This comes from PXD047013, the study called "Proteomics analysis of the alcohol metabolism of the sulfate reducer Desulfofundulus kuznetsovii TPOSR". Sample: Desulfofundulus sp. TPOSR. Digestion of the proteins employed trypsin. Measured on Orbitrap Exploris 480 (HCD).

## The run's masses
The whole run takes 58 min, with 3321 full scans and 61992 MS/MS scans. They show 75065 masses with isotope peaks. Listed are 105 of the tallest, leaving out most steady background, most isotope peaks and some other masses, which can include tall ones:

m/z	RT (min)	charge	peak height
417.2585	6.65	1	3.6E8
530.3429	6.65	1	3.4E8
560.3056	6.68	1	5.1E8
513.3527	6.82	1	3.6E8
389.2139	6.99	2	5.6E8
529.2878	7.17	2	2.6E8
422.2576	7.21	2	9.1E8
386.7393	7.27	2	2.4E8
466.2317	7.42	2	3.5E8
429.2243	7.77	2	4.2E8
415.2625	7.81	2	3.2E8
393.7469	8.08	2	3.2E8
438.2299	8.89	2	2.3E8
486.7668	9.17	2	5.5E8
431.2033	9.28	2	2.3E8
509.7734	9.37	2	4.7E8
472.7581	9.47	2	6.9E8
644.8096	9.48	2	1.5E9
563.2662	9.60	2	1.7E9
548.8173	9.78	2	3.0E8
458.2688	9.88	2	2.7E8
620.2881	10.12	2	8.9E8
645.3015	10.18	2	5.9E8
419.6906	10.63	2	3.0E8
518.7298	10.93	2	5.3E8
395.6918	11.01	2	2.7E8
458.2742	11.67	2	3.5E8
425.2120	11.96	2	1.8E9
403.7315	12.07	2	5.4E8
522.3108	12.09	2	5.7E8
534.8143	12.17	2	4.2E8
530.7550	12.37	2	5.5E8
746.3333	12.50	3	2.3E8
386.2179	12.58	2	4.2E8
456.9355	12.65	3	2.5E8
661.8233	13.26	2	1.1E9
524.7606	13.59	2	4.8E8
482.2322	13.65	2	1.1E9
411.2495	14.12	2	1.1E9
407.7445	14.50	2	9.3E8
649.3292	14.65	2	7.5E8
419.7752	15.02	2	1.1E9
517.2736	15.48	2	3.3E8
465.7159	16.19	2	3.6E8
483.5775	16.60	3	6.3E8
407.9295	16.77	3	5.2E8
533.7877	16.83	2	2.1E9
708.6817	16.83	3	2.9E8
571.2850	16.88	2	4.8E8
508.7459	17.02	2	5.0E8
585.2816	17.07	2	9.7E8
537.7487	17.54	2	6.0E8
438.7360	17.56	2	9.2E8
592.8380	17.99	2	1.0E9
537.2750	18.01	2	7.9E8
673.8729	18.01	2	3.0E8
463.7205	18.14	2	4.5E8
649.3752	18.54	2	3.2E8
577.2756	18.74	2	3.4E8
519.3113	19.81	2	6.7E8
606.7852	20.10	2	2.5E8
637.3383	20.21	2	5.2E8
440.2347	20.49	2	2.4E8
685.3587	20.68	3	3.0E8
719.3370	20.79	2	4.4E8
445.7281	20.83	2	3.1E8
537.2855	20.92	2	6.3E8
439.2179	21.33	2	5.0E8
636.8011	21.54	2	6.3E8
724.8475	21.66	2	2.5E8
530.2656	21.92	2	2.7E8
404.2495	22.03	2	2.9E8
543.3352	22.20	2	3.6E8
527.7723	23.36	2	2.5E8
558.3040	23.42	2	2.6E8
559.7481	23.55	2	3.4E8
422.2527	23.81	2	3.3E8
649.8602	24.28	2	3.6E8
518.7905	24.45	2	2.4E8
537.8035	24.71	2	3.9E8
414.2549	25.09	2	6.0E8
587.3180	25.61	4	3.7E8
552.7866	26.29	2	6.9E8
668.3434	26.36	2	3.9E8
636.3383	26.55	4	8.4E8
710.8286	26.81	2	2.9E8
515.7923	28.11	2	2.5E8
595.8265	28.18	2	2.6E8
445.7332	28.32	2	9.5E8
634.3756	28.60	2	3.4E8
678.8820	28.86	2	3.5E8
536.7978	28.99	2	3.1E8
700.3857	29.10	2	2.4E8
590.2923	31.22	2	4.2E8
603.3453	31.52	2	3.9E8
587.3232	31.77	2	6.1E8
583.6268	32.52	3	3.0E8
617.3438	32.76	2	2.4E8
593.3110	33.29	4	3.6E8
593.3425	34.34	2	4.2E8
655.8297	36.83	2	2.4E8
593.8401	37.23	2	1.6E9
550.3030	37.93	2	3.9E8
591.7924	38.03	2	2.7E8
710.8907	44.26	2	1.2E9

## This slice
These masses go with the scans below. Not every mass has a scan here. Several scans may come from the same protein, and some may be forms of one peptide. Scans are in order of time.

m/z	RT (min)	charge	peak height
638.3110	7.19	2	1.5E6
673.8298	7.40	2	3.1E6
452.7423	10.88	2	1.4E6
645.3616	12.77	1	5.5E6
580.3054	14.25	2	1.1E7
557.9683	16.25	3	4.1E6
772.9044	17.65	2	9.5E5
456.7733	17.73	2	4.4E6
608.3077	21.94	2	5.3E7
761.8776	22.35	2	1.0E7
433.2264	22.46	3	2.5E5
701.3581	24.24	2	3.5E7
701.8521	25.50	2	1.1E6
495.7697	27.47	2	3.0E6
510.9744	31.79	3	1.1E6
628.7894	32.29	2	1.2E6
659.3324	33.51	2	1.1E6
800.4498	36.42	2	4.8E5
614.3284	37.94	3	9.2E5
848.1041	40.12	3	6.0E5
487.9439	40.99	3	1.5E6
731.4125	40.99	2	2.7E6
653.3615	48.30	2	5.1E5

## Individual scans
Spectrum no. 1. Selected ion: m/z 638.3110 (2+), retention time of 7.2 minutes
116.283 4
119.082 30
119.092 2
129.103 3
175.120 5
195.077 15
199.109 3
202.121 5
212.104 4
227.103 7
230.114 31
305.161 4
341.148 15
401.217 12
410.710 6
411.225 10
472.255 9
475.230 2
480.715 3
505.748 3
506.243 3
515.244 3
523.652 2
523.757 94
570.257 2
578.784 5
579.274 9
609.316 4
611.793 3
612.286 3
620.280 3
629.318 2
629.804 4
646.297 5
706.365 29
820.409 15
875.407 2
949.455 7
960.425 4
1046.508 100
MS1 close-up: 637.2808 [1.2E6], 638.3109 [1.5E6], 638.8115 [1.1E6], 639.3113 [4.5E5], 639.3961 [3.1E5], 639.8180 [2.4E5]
Interpretation: TQPENPHAPER [firm]
Fragment matches:
175.12	y1
199.11	int. PE-CO
202.12	a2
212.10	b2-H2O
227.10	int. PE
230.11	b2
305.16	y5 2+
341.15	int. PEN
401.22	y3
410.71	y7 2+
472.26	y4
475.23	y8 2+
515.24	y9-NH3 2+
523.76	y9 2+
570.26	b5
578.78	y10-H2O 2+
579.27	y10-NH3 2+
609.32	y5
629.80	precursor-NH3 2+
646.30	int. PENPHA
706.37	y6
820.41	y7
875.41	b8
949.46	y8
1046.51	y9

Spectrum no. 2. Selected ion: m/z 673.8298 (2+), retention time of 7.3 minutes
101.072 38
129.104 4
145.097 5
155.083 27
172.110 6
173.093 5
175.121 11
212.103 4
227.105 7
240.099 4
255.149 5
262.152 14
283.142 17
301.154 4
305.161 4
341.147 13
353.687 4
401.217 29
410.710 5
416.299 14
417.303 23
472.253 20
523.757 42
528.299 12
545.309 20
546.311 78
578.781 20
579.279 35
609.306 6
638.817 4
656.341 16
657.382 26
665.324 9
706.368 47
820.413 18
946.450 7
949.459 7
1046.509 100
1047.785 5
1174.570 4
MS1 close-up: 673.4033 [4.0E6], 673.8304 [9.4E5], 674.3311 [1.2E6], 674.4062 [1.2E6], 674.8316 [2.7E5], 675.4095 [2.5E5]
Compared with scan 1, this peptide measures about 71.04 Da heavier. Recurring here: that scan's y3, y4, y6, y7, y7 2+, y8, y9 and y9 2+. Moved by the same mass: that scan's b2 to 301.15 (b3 here), b8 to 946.45 (b9 here).
Interpretation: ATQPENPHAPER [firm]
Fragment matches:
101.07	Imm-Q
145.10	a2
155.08	b2-H2O
173.09	b2
175.12	y1
212.10	int. NP
227.11	int. PE
283.14	b3-H2O
301.15	b3
341.15	int. PEN
353.69	y6 2+
401.22	y3
410.71	y7 2+
472.25	y4
523.76	y9 2+
578.78	y10-H2O 2+
579.28	y10-NH3 2+
665.32	precursor-NH3 2+
706.37	y6
820.41	y7
946.45	b9
949.46	y8
1046.51	y9
1174.57	y10

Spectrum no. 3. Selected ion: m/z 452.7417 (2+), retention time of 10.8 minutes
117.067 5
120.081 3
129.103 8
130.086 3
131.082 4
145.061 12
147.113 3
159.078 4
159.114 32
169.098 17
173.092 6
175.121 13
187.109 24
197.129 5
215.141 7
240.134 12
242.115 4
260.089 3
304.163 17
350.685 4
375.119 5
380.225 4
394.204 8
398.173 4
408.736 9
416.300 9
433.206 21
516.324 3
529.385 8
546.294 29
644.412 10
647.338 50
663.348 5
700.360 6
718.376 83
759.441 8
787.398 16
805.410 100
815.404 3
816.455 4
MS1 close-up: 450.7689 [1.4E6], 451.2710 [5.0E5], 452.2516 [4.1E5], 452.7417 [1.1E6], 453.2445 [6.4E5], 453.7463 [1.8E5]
Interpretation: VSATIEER [firm]
Fragment matches:
131.08	int. SA-CO
159.08	int. SA
159.11	a2
169.10	b2-H2O
173.09	int. AT
175.12	y1
187.11	b2
197.13	int. TI-H2O
215.14	int. TI
240.13	b3-H2O
304.16	y2
350.69	y6-H2O 2+
394.20	y7-H2O 2+
433.21	y3
546.29	y4
647.34	y5
700.36	y6-H2O
718.38	y6
787.40	y7-H2O
805.41	y7

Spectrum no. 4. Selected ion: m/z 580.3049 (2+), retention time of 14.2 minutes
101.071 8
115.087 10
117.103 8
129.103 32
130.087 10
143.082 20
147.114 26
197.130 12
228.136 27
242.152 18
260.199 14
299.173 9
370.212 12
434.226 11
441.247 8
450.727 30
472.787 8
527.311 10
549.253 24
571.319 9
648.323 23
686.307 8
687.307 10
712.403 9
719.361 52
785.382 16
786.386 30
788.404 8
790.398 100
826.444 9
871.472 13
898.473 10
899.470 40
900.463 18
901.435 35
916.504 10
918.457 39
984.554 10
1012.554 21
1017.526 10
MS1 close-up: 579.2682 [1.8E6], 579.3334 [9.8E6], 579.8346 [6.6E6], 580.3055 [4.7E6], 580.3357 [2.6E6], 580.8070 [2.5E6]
Interpretation: AAVQAAVDEASK [firm]
Fragment matches:
101.07	Imm-Q
115.09	a2
129.10	y1-H2O
130.09	y1-NH3
143.08	b2
147.11	y1
228.14	int. VQ
242.15	b3
299.17	int. AVQ
370.21	b4
434.23	y4
441.25	b5
450.73	y9-H2O 2+
549.25	y5
648.32	y6
719.36	y7
790.40	y8
901.44	y9-NH3
918.46	y9
1017.53	y10

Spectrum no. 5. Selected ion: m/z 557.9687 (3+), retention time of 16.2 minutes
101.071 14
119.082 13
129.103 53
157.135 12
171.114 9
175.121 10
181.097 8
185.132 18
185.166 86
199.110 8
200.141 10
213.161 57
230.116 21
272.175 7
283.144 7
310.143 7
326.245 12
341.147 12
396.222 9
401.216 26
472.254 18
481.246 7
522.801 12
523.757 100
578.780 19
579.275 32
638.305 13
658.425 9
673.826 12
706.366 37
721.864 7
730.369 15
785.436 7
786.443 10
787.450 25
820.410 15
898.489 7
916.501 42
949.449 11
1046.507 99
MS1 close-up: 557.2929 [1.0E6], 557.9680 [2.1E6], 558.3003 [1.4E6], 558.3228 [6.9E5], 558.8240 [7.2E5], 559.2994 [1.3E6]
Relative to scan 2, the neutral mass is about 325.24 Da heavier. The peaks in common include that scan's y1, y3, y4, y6, y7, y8, y9 and y9 2+.
Interpretation: LVLATQPENPHAPER [firm]
Fragment matches:
101.07	Imm-Q
175.12	y1
185.17	a2
213.16	b2
230.12	int. TQ
326.25	b3
341.15	int. PEN
401.22	y3
472.25	y4
523.76	y9 2+
578.78	y10-H2O 2+
579.28	y10-NH3 2+
638.31	y11 2+
673.83	y12 2+
706.37	y6
721.86	y13-NH3 2+
730.37	y13 2+
820.41	y7
949.45	y8
1046.51	y9

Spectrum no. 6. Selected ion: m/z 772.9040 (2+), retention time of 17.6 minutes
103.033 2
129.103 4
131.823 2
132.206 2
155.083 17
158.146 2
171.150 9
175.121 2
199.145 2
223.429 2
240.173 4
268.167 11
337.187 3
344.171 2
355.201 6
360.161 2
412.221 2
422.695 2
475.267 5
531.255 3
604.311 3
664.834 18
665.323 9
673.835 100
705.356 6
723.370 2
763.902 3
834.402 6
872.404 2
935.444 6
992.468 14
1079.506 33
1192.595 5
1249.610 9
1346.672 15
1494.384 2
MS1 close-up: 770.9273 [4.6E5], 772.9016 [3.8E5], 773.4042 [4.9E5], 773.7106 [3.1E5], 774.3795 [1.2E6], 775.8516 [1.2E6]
Interpretation: VVPGISGTETEAQTR [firm]
Fragment matches:
155.08	int. PG
171.15	a2
175.12	y1
199.15	b2
268.17	int. PGI
355.20	int. PGIS
412.22	int. PGISG
475.27	y4
531.26	y10-H2O 2+
604.31	y5
664.83	y13-H2O 2+
665.32	y13-NH3 2+
673.84	y13 2+
705.36	y6
723.37	y14 2+
763.90	precursor-H2O 2+
834.40	y7
935.44	y8
992.47	y9
1079.51	y10
1192.60	y11
1249.61	y12
1346.67	y13

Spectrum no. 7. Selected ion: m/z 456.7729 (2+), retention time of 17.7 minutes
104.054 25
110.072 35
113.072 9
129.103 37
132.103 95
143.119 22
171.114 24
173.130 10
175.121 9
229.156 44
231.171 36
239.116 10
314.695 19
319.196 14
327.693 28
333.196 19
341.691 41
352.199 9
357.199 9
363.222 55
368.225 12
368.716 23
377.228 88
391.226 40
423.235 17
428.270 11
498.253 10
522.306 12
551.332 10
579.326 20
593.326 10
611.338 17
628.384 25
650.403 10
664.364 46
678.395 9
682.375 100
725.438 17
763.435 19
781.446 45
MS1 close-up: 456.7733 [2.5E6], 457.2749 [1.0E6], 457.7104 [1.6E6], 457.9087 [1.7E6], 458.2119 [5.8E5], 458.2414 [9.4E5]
Interpretation: MKHTLAVL [good]
Fragment matches:
104.05	Imm-M
110.07	Imm-H
132.10	y1
143.12	int. AV-CO
171.11	int. AV
231.17	y2
239.12	int. HT
341.69	b6 2+
352.20	int. HTL
391.23	b7 2+
423.24	int. HTLA
498.25	b4
593.33	b5-H2O
611.34	b5
664.36	b6-H2O
682.38	b6
763.44	b7-H2O
781.45	b7

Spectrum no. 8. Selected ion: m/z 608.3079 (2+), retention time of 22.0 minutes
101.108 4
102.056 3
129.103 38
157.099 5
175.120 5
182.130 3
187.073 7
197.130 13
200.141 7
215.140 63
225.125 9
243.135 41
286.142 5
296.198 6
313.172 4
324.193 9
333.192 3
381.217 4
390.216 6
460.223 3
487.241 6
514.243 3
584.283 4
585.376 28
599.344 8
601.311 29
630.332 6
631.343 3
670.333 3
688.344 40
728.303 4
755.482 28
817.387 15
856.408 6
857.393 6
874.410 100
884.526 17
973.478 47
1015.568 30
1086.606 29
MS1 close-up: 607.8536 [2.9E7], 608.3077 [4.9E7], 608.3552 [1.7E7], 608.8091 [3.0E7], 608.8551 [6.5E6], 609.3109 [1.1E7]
Interpretation: ELVGESPNGWK [firm]
Fragment matches:
101.11	Imm-K
102.06	a1
129.10	y1-H2O
157.10	int. VG
187.07	int. GE
215.14	a2
225.13	b2-H2O
243.14	b2
286.14	int. VGE
324.19	b3-H2O
333.19	y2
381.22	b4-H2O
390.22	y3
487.24	y9 2+
584.28	y5-NH3
601.31	y5
670.33	y6-H2O
688.34	y6
817.39	y7
874.41	y8
973.48	y9

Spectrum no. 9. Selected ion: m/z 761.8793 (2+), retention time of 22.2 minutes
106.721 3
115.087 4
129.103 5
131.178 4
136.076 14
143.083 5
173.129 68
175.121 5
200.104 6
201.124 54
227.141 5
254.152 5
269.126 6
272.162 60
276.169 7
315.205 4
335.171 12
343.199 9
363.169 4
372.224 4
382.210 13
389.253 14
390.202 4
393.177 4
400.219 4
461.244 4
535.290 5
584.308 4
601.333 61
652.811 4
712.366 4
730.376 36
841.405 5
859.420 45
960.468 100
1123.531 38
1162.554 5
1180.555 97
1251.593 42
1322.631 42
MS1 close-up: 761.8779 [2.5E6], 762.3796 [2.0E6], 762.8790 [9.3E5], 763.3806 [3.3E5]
Interpretation: SIAAGYTEEPDITR [firm]
Fragment matches:
115.09	int. AA-CO
136.08	Imm-Y
143.08	int. AA
173.13	a2
175.12	y1
200.10	int. AAG
201.12	b2
254.15	b3-H2O
272.16	b3
276.17	y2
315.21	a4
343.20	b4
363.17	int. AAGY
372.22	y3-NH3
382.21	b5-H2O
389.25	y3
393.18	int. AGYT
400.22	b5
584.31	y5-NH3
601.33	y5
652.81	y12-H2O 2+
712.37	y6-H2O
730.38	y6
841.41	y7-H2O
859.42	y7
960.47	y8
1123.53	y9
1162.55	y10-H2O
1180.56	y10
1251.59	y11
1322.63	y12

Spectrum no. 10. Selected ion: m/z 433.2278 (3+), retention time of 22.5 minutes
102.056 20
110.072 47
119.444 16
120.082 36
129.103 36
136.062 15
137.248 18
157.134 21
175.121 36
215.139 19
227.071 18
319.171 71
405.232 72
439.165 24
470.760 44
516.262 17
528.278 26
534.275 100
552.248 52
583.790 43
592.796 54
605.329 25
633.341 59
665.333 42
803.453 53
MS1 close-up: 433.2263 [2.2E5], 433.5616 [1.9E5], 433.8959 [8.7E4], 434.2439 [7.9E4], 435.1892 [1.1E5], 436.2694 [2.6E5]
Interpretation: LEDHGIVEMVR [firm]
Fragment matches:
102.06	Imm-E
110.07	Imm-H
175.12	y1
215.14	a2
405.23	y3
470.76	y8 2+
516.26	y4-H2O
528.28	y9 2+
534.28	y4
552.25	b5
583.79	y10-H2O 2+
592.80	y10 2+
633.34	y5
665.33	b6
803.45	y7

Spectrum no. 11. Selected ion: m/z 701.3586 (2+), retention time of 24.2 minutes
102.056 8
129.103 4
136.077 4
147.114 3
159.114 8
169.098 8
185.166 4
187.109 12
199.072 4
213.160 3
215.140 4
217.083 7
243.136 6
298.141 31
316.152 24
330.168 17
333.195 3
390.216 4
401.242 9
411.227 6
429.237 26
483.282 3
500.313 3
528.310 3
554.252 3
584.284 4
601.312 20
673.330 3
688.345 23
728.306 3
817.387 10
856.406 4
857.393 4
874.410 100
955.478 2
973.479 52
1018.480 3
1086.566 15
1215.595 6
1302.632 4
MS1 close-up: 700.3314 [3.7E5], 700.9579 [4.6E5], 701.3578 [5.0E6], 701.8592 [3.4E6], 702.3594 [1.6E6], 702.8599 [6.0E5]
Against scan 8, this peptide measures about 186.10 Da heavier. The peaks in common include that scan's y2, y3, y5, y6, y7, y8 and y9. Shifted by that mass: scan 8's b2 to 429.24 (b4 here).
Interpretation: VSELVGESPNGWK [firm]
Fragment matches:
102.06	Imm-E
129.10	y1-H2O
147.11	y1
159.11	a2
169.10	b2-H2O
185.17	int. LV-CO
187.11	b2
199.07	int. SE-H2O
213.16	int. LV
215.14	int. EL-CO
217.08	int. SE
243.14	int. EL
298.14	b3-H2O
316.15	b3
330.17	int. SEL
333.20	y2
390.22	y3
401.24	a4
411.23	b4-H2O
429.24	b4
500.31	a5
528.31	b5
584.28	y5-NH3
601.31	y5
688.35	y6
817.39	y7
856.41	y8-H2O
874.41	y8
973.48	y9
1086.57	y10
1302.63	y12

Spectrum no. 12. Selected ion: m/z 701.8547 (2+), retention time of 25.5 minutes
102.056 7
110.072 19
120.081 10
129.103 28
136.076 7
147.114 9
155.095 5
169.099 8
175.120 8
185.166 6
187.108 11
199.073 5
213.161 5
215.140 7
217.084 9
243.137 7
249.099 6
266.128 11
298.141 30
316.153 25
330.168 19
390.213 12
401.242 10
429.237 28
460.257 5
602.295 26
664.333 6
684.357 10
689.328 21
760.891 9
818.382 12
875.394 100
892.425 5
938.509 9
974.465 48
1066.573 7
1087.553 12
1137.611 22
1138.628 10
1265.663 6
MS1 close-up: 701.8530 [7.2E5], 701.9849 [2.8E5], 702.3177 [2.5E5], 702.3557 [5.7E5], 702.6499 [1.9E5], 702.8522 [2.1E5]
Against scan 11, this peptide measures about 0.99 Da heavier. The peaks in common include scan 11's b2, b3, b4, y1 and y3. Shifted by that mass: that scan's y5 to 602.30, y6 to 689.33, y7 to 818.38, y8 to 875.39, y9 to 974.47.
Interpretation: VSELVGESPN[+0.9840]GWK [good]
Fragment matches:
102.06	Imm-E
129.10	y1-H2O
147.11	y1
169.10	b2-H2O
185.17	int. LV-CO
187.11	b2
199.07	int. SE-H2O
213.16	int. LV
215.14	int. EL-CO
217.08	int. SE
243.14	int. EL
298.14	b3-H2O
316.15	b3
330.17	int. SEL
390.21	y3
401.24	a4
429.24	b4
602.30	y5
689.33	y6
818.38	y7
875.39	y8
974.47	y9
1087.55	y10

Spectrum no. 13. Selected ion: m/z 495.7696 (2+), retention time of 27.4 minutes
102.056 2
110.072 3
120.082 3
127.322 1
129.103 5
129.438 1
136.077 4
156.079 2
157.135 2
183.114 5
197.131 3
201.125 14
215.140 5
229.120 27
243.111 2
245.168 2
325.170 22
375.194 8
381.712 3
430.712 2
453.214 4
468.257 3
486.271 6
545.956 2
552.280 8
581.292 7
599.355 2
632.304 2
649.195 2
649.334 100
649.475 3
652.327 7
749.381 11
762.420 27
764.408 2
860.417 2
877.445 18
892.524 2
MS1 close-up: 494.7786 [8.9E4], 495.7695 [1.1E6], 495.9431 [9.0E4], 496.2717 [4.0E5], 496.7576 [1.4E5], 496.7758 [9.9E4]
Interpretation: LDLPVRDY [firm]
Fragment matches:
136.08	Imm-Y
197.13	int. PV
201.13	a2
229.12	b2
325.17	y5 2+
381.71	y6 2+
430.71	y7-NH3 2+
453.21	y3
468.26	int. PVRD
552.28	y4
632.30	y5-NH3
649.33	y5
762.42	y6
860.42	y7-NH3
877.45	y7

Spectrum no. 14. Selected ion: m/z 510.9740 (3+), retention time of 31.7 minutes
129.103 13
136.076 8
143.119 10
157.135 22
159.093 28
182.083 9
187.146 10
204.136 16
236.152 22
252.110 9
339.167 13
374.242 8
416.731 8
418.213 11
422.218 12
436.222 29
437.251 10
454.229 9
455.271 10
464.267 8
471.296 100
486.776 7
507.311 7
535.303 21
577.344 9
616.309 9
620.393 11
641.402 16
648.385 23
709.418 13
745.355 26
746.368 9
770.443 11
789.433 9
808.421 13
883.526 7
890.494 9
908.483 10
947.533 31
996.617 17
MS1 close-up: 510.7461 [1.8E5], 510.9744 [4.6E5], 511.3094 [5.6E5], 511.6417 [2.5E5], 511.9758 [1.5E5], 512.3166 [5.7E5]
Interpretation: LAGGHVLLEGIPGLGK [firm]
Fragment matches:
129.10	y1-H2O
157.14	a2
204.14	y2
236.15	y5 2+
252.11	int. GGH
374.24	y4
471.30	y5
507.31	a6
535.30	b6
620.39	a7
641.40	y7
648.39	b7
709.42	y15 2+
770.44	y8
883.53	y9
947.53	b10
996.62	y10

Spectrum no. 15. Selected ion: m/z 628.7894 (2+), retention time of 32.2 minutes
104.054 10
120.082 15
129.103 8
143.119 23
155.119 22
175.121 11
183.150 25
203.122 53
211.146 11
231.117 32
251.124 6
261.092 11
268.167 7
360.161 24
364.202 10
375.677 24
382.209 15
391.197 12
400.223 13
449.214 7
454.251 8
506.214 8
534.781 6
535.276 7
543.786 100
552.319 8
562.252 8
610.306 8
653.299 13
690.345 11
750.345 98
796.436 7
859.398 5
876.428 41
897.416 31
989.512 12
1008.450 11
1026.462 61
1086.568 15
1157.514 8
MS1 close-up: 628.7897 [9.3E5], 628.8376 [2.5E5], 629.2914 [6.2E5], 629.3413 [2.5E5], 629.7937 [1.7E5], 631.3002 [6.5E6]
Interpretation: VMEFPFDSER [firm]
Fragment matches:
104.05	Imm-M
120.08	Imm-F
175.12	y1
203.12	a2
231.12	b2
261.09	int. ME
360.16	b3
375.68	y6 2+
391.20	y3
449.21	y7 2+
653.30	y5
750.35	y6
897.42	y7
1008.45	y8-H2O
1026.46	y8
1157.51	y9

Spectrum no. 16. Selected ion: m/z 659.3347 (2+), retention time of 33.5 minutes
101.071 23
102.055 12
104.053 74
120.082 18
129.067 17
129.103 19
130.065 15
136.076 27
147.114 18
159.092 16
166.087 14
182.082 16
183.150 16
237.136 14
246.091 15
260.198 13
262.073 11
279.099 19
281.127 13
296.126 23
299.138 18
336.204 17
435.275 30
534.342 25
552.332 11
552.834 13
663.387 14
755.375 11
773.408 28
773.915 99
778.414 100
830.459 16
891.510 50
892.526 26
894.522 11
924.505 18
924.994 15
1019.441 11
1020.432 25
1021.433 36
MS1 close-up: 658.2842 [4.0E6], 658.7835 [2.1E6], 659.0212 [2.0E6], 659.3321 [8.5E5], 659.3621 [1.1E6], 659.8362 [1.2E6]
Interpretation: HVVVVEDIMNY [firm]
Fragment matches:
102.06	Imm-E
104.05	Imm-M
136.08	Imm-Y
182.08	y1
237.14	b2
246.09	int. MN
279.10	y2-NH3
296.13	y2
336.20	b3
435.28	b4
534.34	b5
663.39	b6
778.41	b7

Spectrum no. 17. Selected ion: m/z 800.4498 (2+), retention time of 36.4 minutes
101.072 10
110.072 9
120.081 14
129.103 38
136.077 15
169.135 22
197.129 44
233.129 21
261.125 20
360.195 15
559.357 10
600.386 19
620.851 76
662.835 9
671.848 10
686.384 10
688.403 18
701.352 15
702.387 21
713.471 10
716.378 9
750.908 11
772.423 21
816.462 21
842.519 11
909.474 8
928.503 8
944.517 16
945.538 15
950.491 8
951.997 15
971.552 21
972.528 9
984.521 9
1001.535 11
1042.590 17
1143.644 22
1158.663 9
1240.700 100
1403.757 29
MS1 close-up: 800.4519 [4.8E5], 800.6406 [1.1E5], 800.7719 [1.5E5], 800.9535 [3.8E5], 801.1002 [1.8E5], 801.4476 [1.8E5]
Interpretation: VPYPTAEELAVIAAR [firm]
Fragment matches:
136.08	Imm-Y
169.14	a2
197.13	b2
233.13	int. PY-CO
261.13	int. PY
360.20	b3
600.39	y6
620.85	y12 2+
702.39	y13 2+
713.47	y7
750.91	y14 2+
842.52	y8
971.55	y9
1042.59	y10
1143.64	y11
1240.70	y12
1403.76	y13

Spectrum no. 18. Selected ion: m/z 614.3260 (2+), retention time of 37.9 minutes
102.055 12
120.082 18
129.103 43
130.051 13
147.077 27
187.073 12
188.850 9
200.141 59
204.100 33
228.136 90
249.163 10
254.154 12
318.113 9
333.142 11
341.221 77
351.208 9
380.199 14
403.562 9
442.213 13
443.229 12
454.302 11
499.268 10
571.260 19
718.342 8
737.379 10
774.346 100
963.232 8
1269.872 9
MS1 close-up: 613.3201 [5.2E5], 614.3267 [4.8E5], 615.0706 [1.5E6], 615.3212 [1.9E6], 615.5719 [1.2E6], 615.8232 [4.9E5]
Interpretation: KEHSYEIPPK [tentative]
Fragment matches:
102.06	Imm-E
129.10	y1-H2O
341.22	y3
454.30	y4
774.35	b6

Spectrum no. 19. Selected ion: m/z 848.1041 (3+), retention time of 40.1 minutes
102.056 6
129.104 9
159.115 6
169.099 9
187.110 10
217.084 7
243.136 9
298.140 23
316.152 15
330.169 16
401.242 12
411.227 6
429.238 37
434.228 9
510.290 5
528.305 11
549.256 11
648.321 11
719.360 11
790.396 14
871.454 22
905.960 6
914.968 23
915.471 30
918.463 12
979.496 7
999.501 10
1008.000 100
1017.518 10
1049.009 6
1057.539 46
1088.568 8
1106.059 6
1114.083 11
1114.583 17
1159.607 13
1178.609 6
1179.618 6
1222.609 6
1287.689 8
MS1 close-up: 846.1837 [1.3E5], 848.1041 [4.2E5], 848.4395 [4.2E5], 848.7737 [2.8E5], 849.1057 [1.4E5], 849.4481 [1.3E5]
Relative to scan 11, the neutral mass is about 1140.59 Da heavier. Recurring here: scan 11's b2, b3, b4 and b5. Shifted by that mass: scan 11's y1 to 1287.69 (y13 here).
Interpretation: VSELVGESPNGWKAAVQAAVDEASK [firm]
Fragment matches:
102.06	Imm-E
129.10	y1-H2O
159.12	a2
169.10	b2-H2O
187.11	b2
217.08	int. SE
243.14	int. EL
298.14	b3-H2O
316.15	b3
330.17	int. SEL
401.24	a4
411.23	b4-H2O
429.24	b4
434.23	y4
510.29	b5-H2O
528.31	b5
549.26	y5
648.32	y6
719.36	y7
790.40	y8
871.45	y17 2+
905.96	y18-H2O 2+
914.97	y18 2+
915.47	y18 2+ isotope
918.46	y9
979.50	y19 2+
999.50	y10-H2O
1008.00	y20 2+
1017.52	y10
1049.01	y21-NH3 2+
1057.54	y21 2+
1088.57	y11
1114.08	y22 2+
1114.58	y22 2+ isotope
1159.61	y12
1178.61	y23 2+
1287.69	y13

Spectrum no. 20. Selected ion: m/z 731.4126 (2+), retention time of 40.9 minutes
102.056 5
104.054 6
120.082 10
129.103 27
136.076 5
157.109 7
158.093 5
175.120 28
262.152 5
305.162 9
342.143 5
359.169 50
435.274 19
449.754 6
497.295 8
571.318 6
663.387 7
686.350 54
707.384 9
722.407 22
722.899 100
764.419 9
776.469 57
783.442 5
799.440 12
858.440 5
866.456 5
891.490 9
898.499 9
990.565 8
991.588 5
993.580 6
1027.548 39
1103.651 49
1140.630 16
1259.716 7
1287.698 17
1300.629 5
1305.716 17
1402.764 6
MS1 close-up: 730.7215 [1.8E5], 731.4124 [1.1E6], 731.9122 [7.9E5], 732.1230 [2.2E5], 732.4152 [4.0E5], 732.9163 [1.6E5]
Interpretation: RSDIVDIVEIFR [firm]
Fragment matches:
102.06	Imm-E
120.08	Imm-F
157.11	y1-H2O
158.09	y1-NH3
175.12	y1
305.16	y2-NH3
342.14	b3-NH3
359.17	b3
435.27	y3
449.75	b8 2+
571.32	b5
663.39	y5
686.35	b6
722.41	precursor-H2O 2+
722.90	precursor-NH3 2+
776.47	y6
799.44	b7
891.49	y7
898.50	b8
990.57	y8
1027.55	b9
1103.65	y9
1140.63	b10
1287.70	b11
1305.72	y11

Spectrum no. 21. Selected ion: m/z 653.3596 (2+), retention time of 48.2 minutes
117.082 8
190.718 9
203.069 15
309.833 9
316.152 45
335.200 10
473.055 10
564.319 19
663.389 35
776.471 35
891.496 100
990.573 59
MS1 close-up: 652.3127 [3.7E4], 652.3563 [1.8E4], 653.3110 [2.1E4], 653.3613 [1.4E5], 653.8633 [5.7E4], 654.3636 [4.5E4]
Relative to scan 20, this peptide measures about 156.11 Da lighter. The peaks in common include that scan's y5, y6, y7 and y8. Moved by the same mass: that scan's b3 to 203.07 (b2 here).
Interpretation: SDIVDIVEIFR [firm]
Fragment matches:
203.07	b2
316.15	b3
564.32	y4
663.39	y5
776.47	y6
891.50	y7
990.57	y8

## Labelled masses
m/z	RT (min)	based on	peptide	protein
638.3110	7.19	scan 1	TQPENPHAPER	MoxR-like ATPase (A0A1M6ALU6)
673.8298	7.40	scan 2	ATQPENPHAPER	MoxR-like ATPase (A0A1M6ALU6)
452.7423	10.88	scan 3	VSATIEER	Chemotaxis protein MotB (A0A1M6K0Y9)
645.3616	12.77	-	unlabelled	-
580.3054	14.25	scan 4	AAVQAAVDEASK	Dodecin domain-containing protein (A0A1M6HDV8)
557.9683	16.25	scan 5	LVLATQPENPHAPER	MoxR-like ATPase (A0A1M6ALU6)
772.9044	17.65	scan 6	VVPGISGTETEAQTR	Chemotaxis protein MotB (A0A1M6K0Y9)
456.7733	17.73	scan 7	MKHTLAVL	Acetolactate synthase small subunit (A0A1M6JL77)
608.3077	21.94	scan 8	ELVGESPNGWK	Dodecin domain-containing protein (A0A1M6HDV8)
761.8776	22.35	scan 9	SIAAGYTEEPDITR	Acetolactate synthase small subunit (A0A1M6JL77)
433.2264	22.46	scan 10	LEDHGIVEMVR	Acetolactate synthase small subunit (A0A1M6JL77)
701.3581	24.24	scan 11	VSELVGESPNGWK	Dodecin domain-containing protein (A0A1M6HDV8)
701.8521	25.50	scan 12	VSELVGESPN[+0.9840]GWK	Dodecin domain-containing protein (A0A1M6HDV8)
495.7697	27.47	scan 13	LDLPVRDY	Chemotaxis protein CheW (A0A1M6BNE9)
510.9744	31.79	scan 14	LAGGHVLLEGIPGLGK	MoxR-like ATPase (A0A1M6ALU6)
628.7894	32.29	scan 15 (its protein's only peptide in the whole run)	VMEFPFDSER	P-type Ca(2+) transporter (A0A1M6BR43) (rests on one peptide)
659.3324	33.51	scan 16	HVVVVEDIMNY	MoxR-like ATPase (A0A1M6ALU6)
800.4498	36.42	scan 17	VPYPTAEELAVIAAR	MoxR-like ATPase (A0A1M6ALU6)
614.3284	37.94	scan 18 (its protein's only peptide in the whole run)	KEHSYEIPPK (uncertain)	Spo0E family sporulation regulatory protein-aspartic acid phosphatase (A0A6N7IUY4), if the peptide is right (rests on one peptide)
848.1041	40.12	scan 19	VSELVGESPNGWKAAVQAAVDEASK	Dodecin domain-containing protein (A0A1M6HDV8)
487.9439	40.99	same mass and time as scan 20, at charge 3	RSDIVDIVEIFR	Acetolactate synthase small subunit (A0A1M6JL77)
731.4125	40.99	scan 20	RSDIVDIVEIFR	Acetolactate synthase small subunit (A0A1M6JL77)
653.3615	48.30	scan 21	SDIVDIVEIFR	Acetolactate synthase small subunit (A0A1M6JL77)

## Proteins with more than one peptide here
- Scans 1, 2, 5, 14, 16 and 17: 6 peptides of MoxR-like ATPase (SAMN02745219_00196, A0A1M6ALU6, Desulfofundulus thermosubterraneus). These scans cover residues 65-80, 205-219, 246-256 and 260-274 of its 352 residues.
- Scans 3 and 6: 2 peptides of Chemotaxis protein MotB (SAMN02745219_02753, A0A1M6K0Y9, Desulfofundulus thermosubterraneus). These scans cover residues 84-98 and 127-134 of its 269 residues.
- Scans 4, 8, 11, 12 and 19: 4 peptides of Dodecin domain-containing protein (SAMN02745219_01979, A0A1M6HDV8, Desulfofundulus thermosubterraneus). These scans cover residues 5-29 of its 64 residues.
- Scans 7, 9, 10, 20 and 21: 5 peptides of Acetolactate synthase small subunit (SAMN02745219_02641, A0A1M6JL77, Desulfofundulus thermosubterraneus). These scans cover residues 1-8, 32-45, 98-109 and 138-148 of its 167 residues.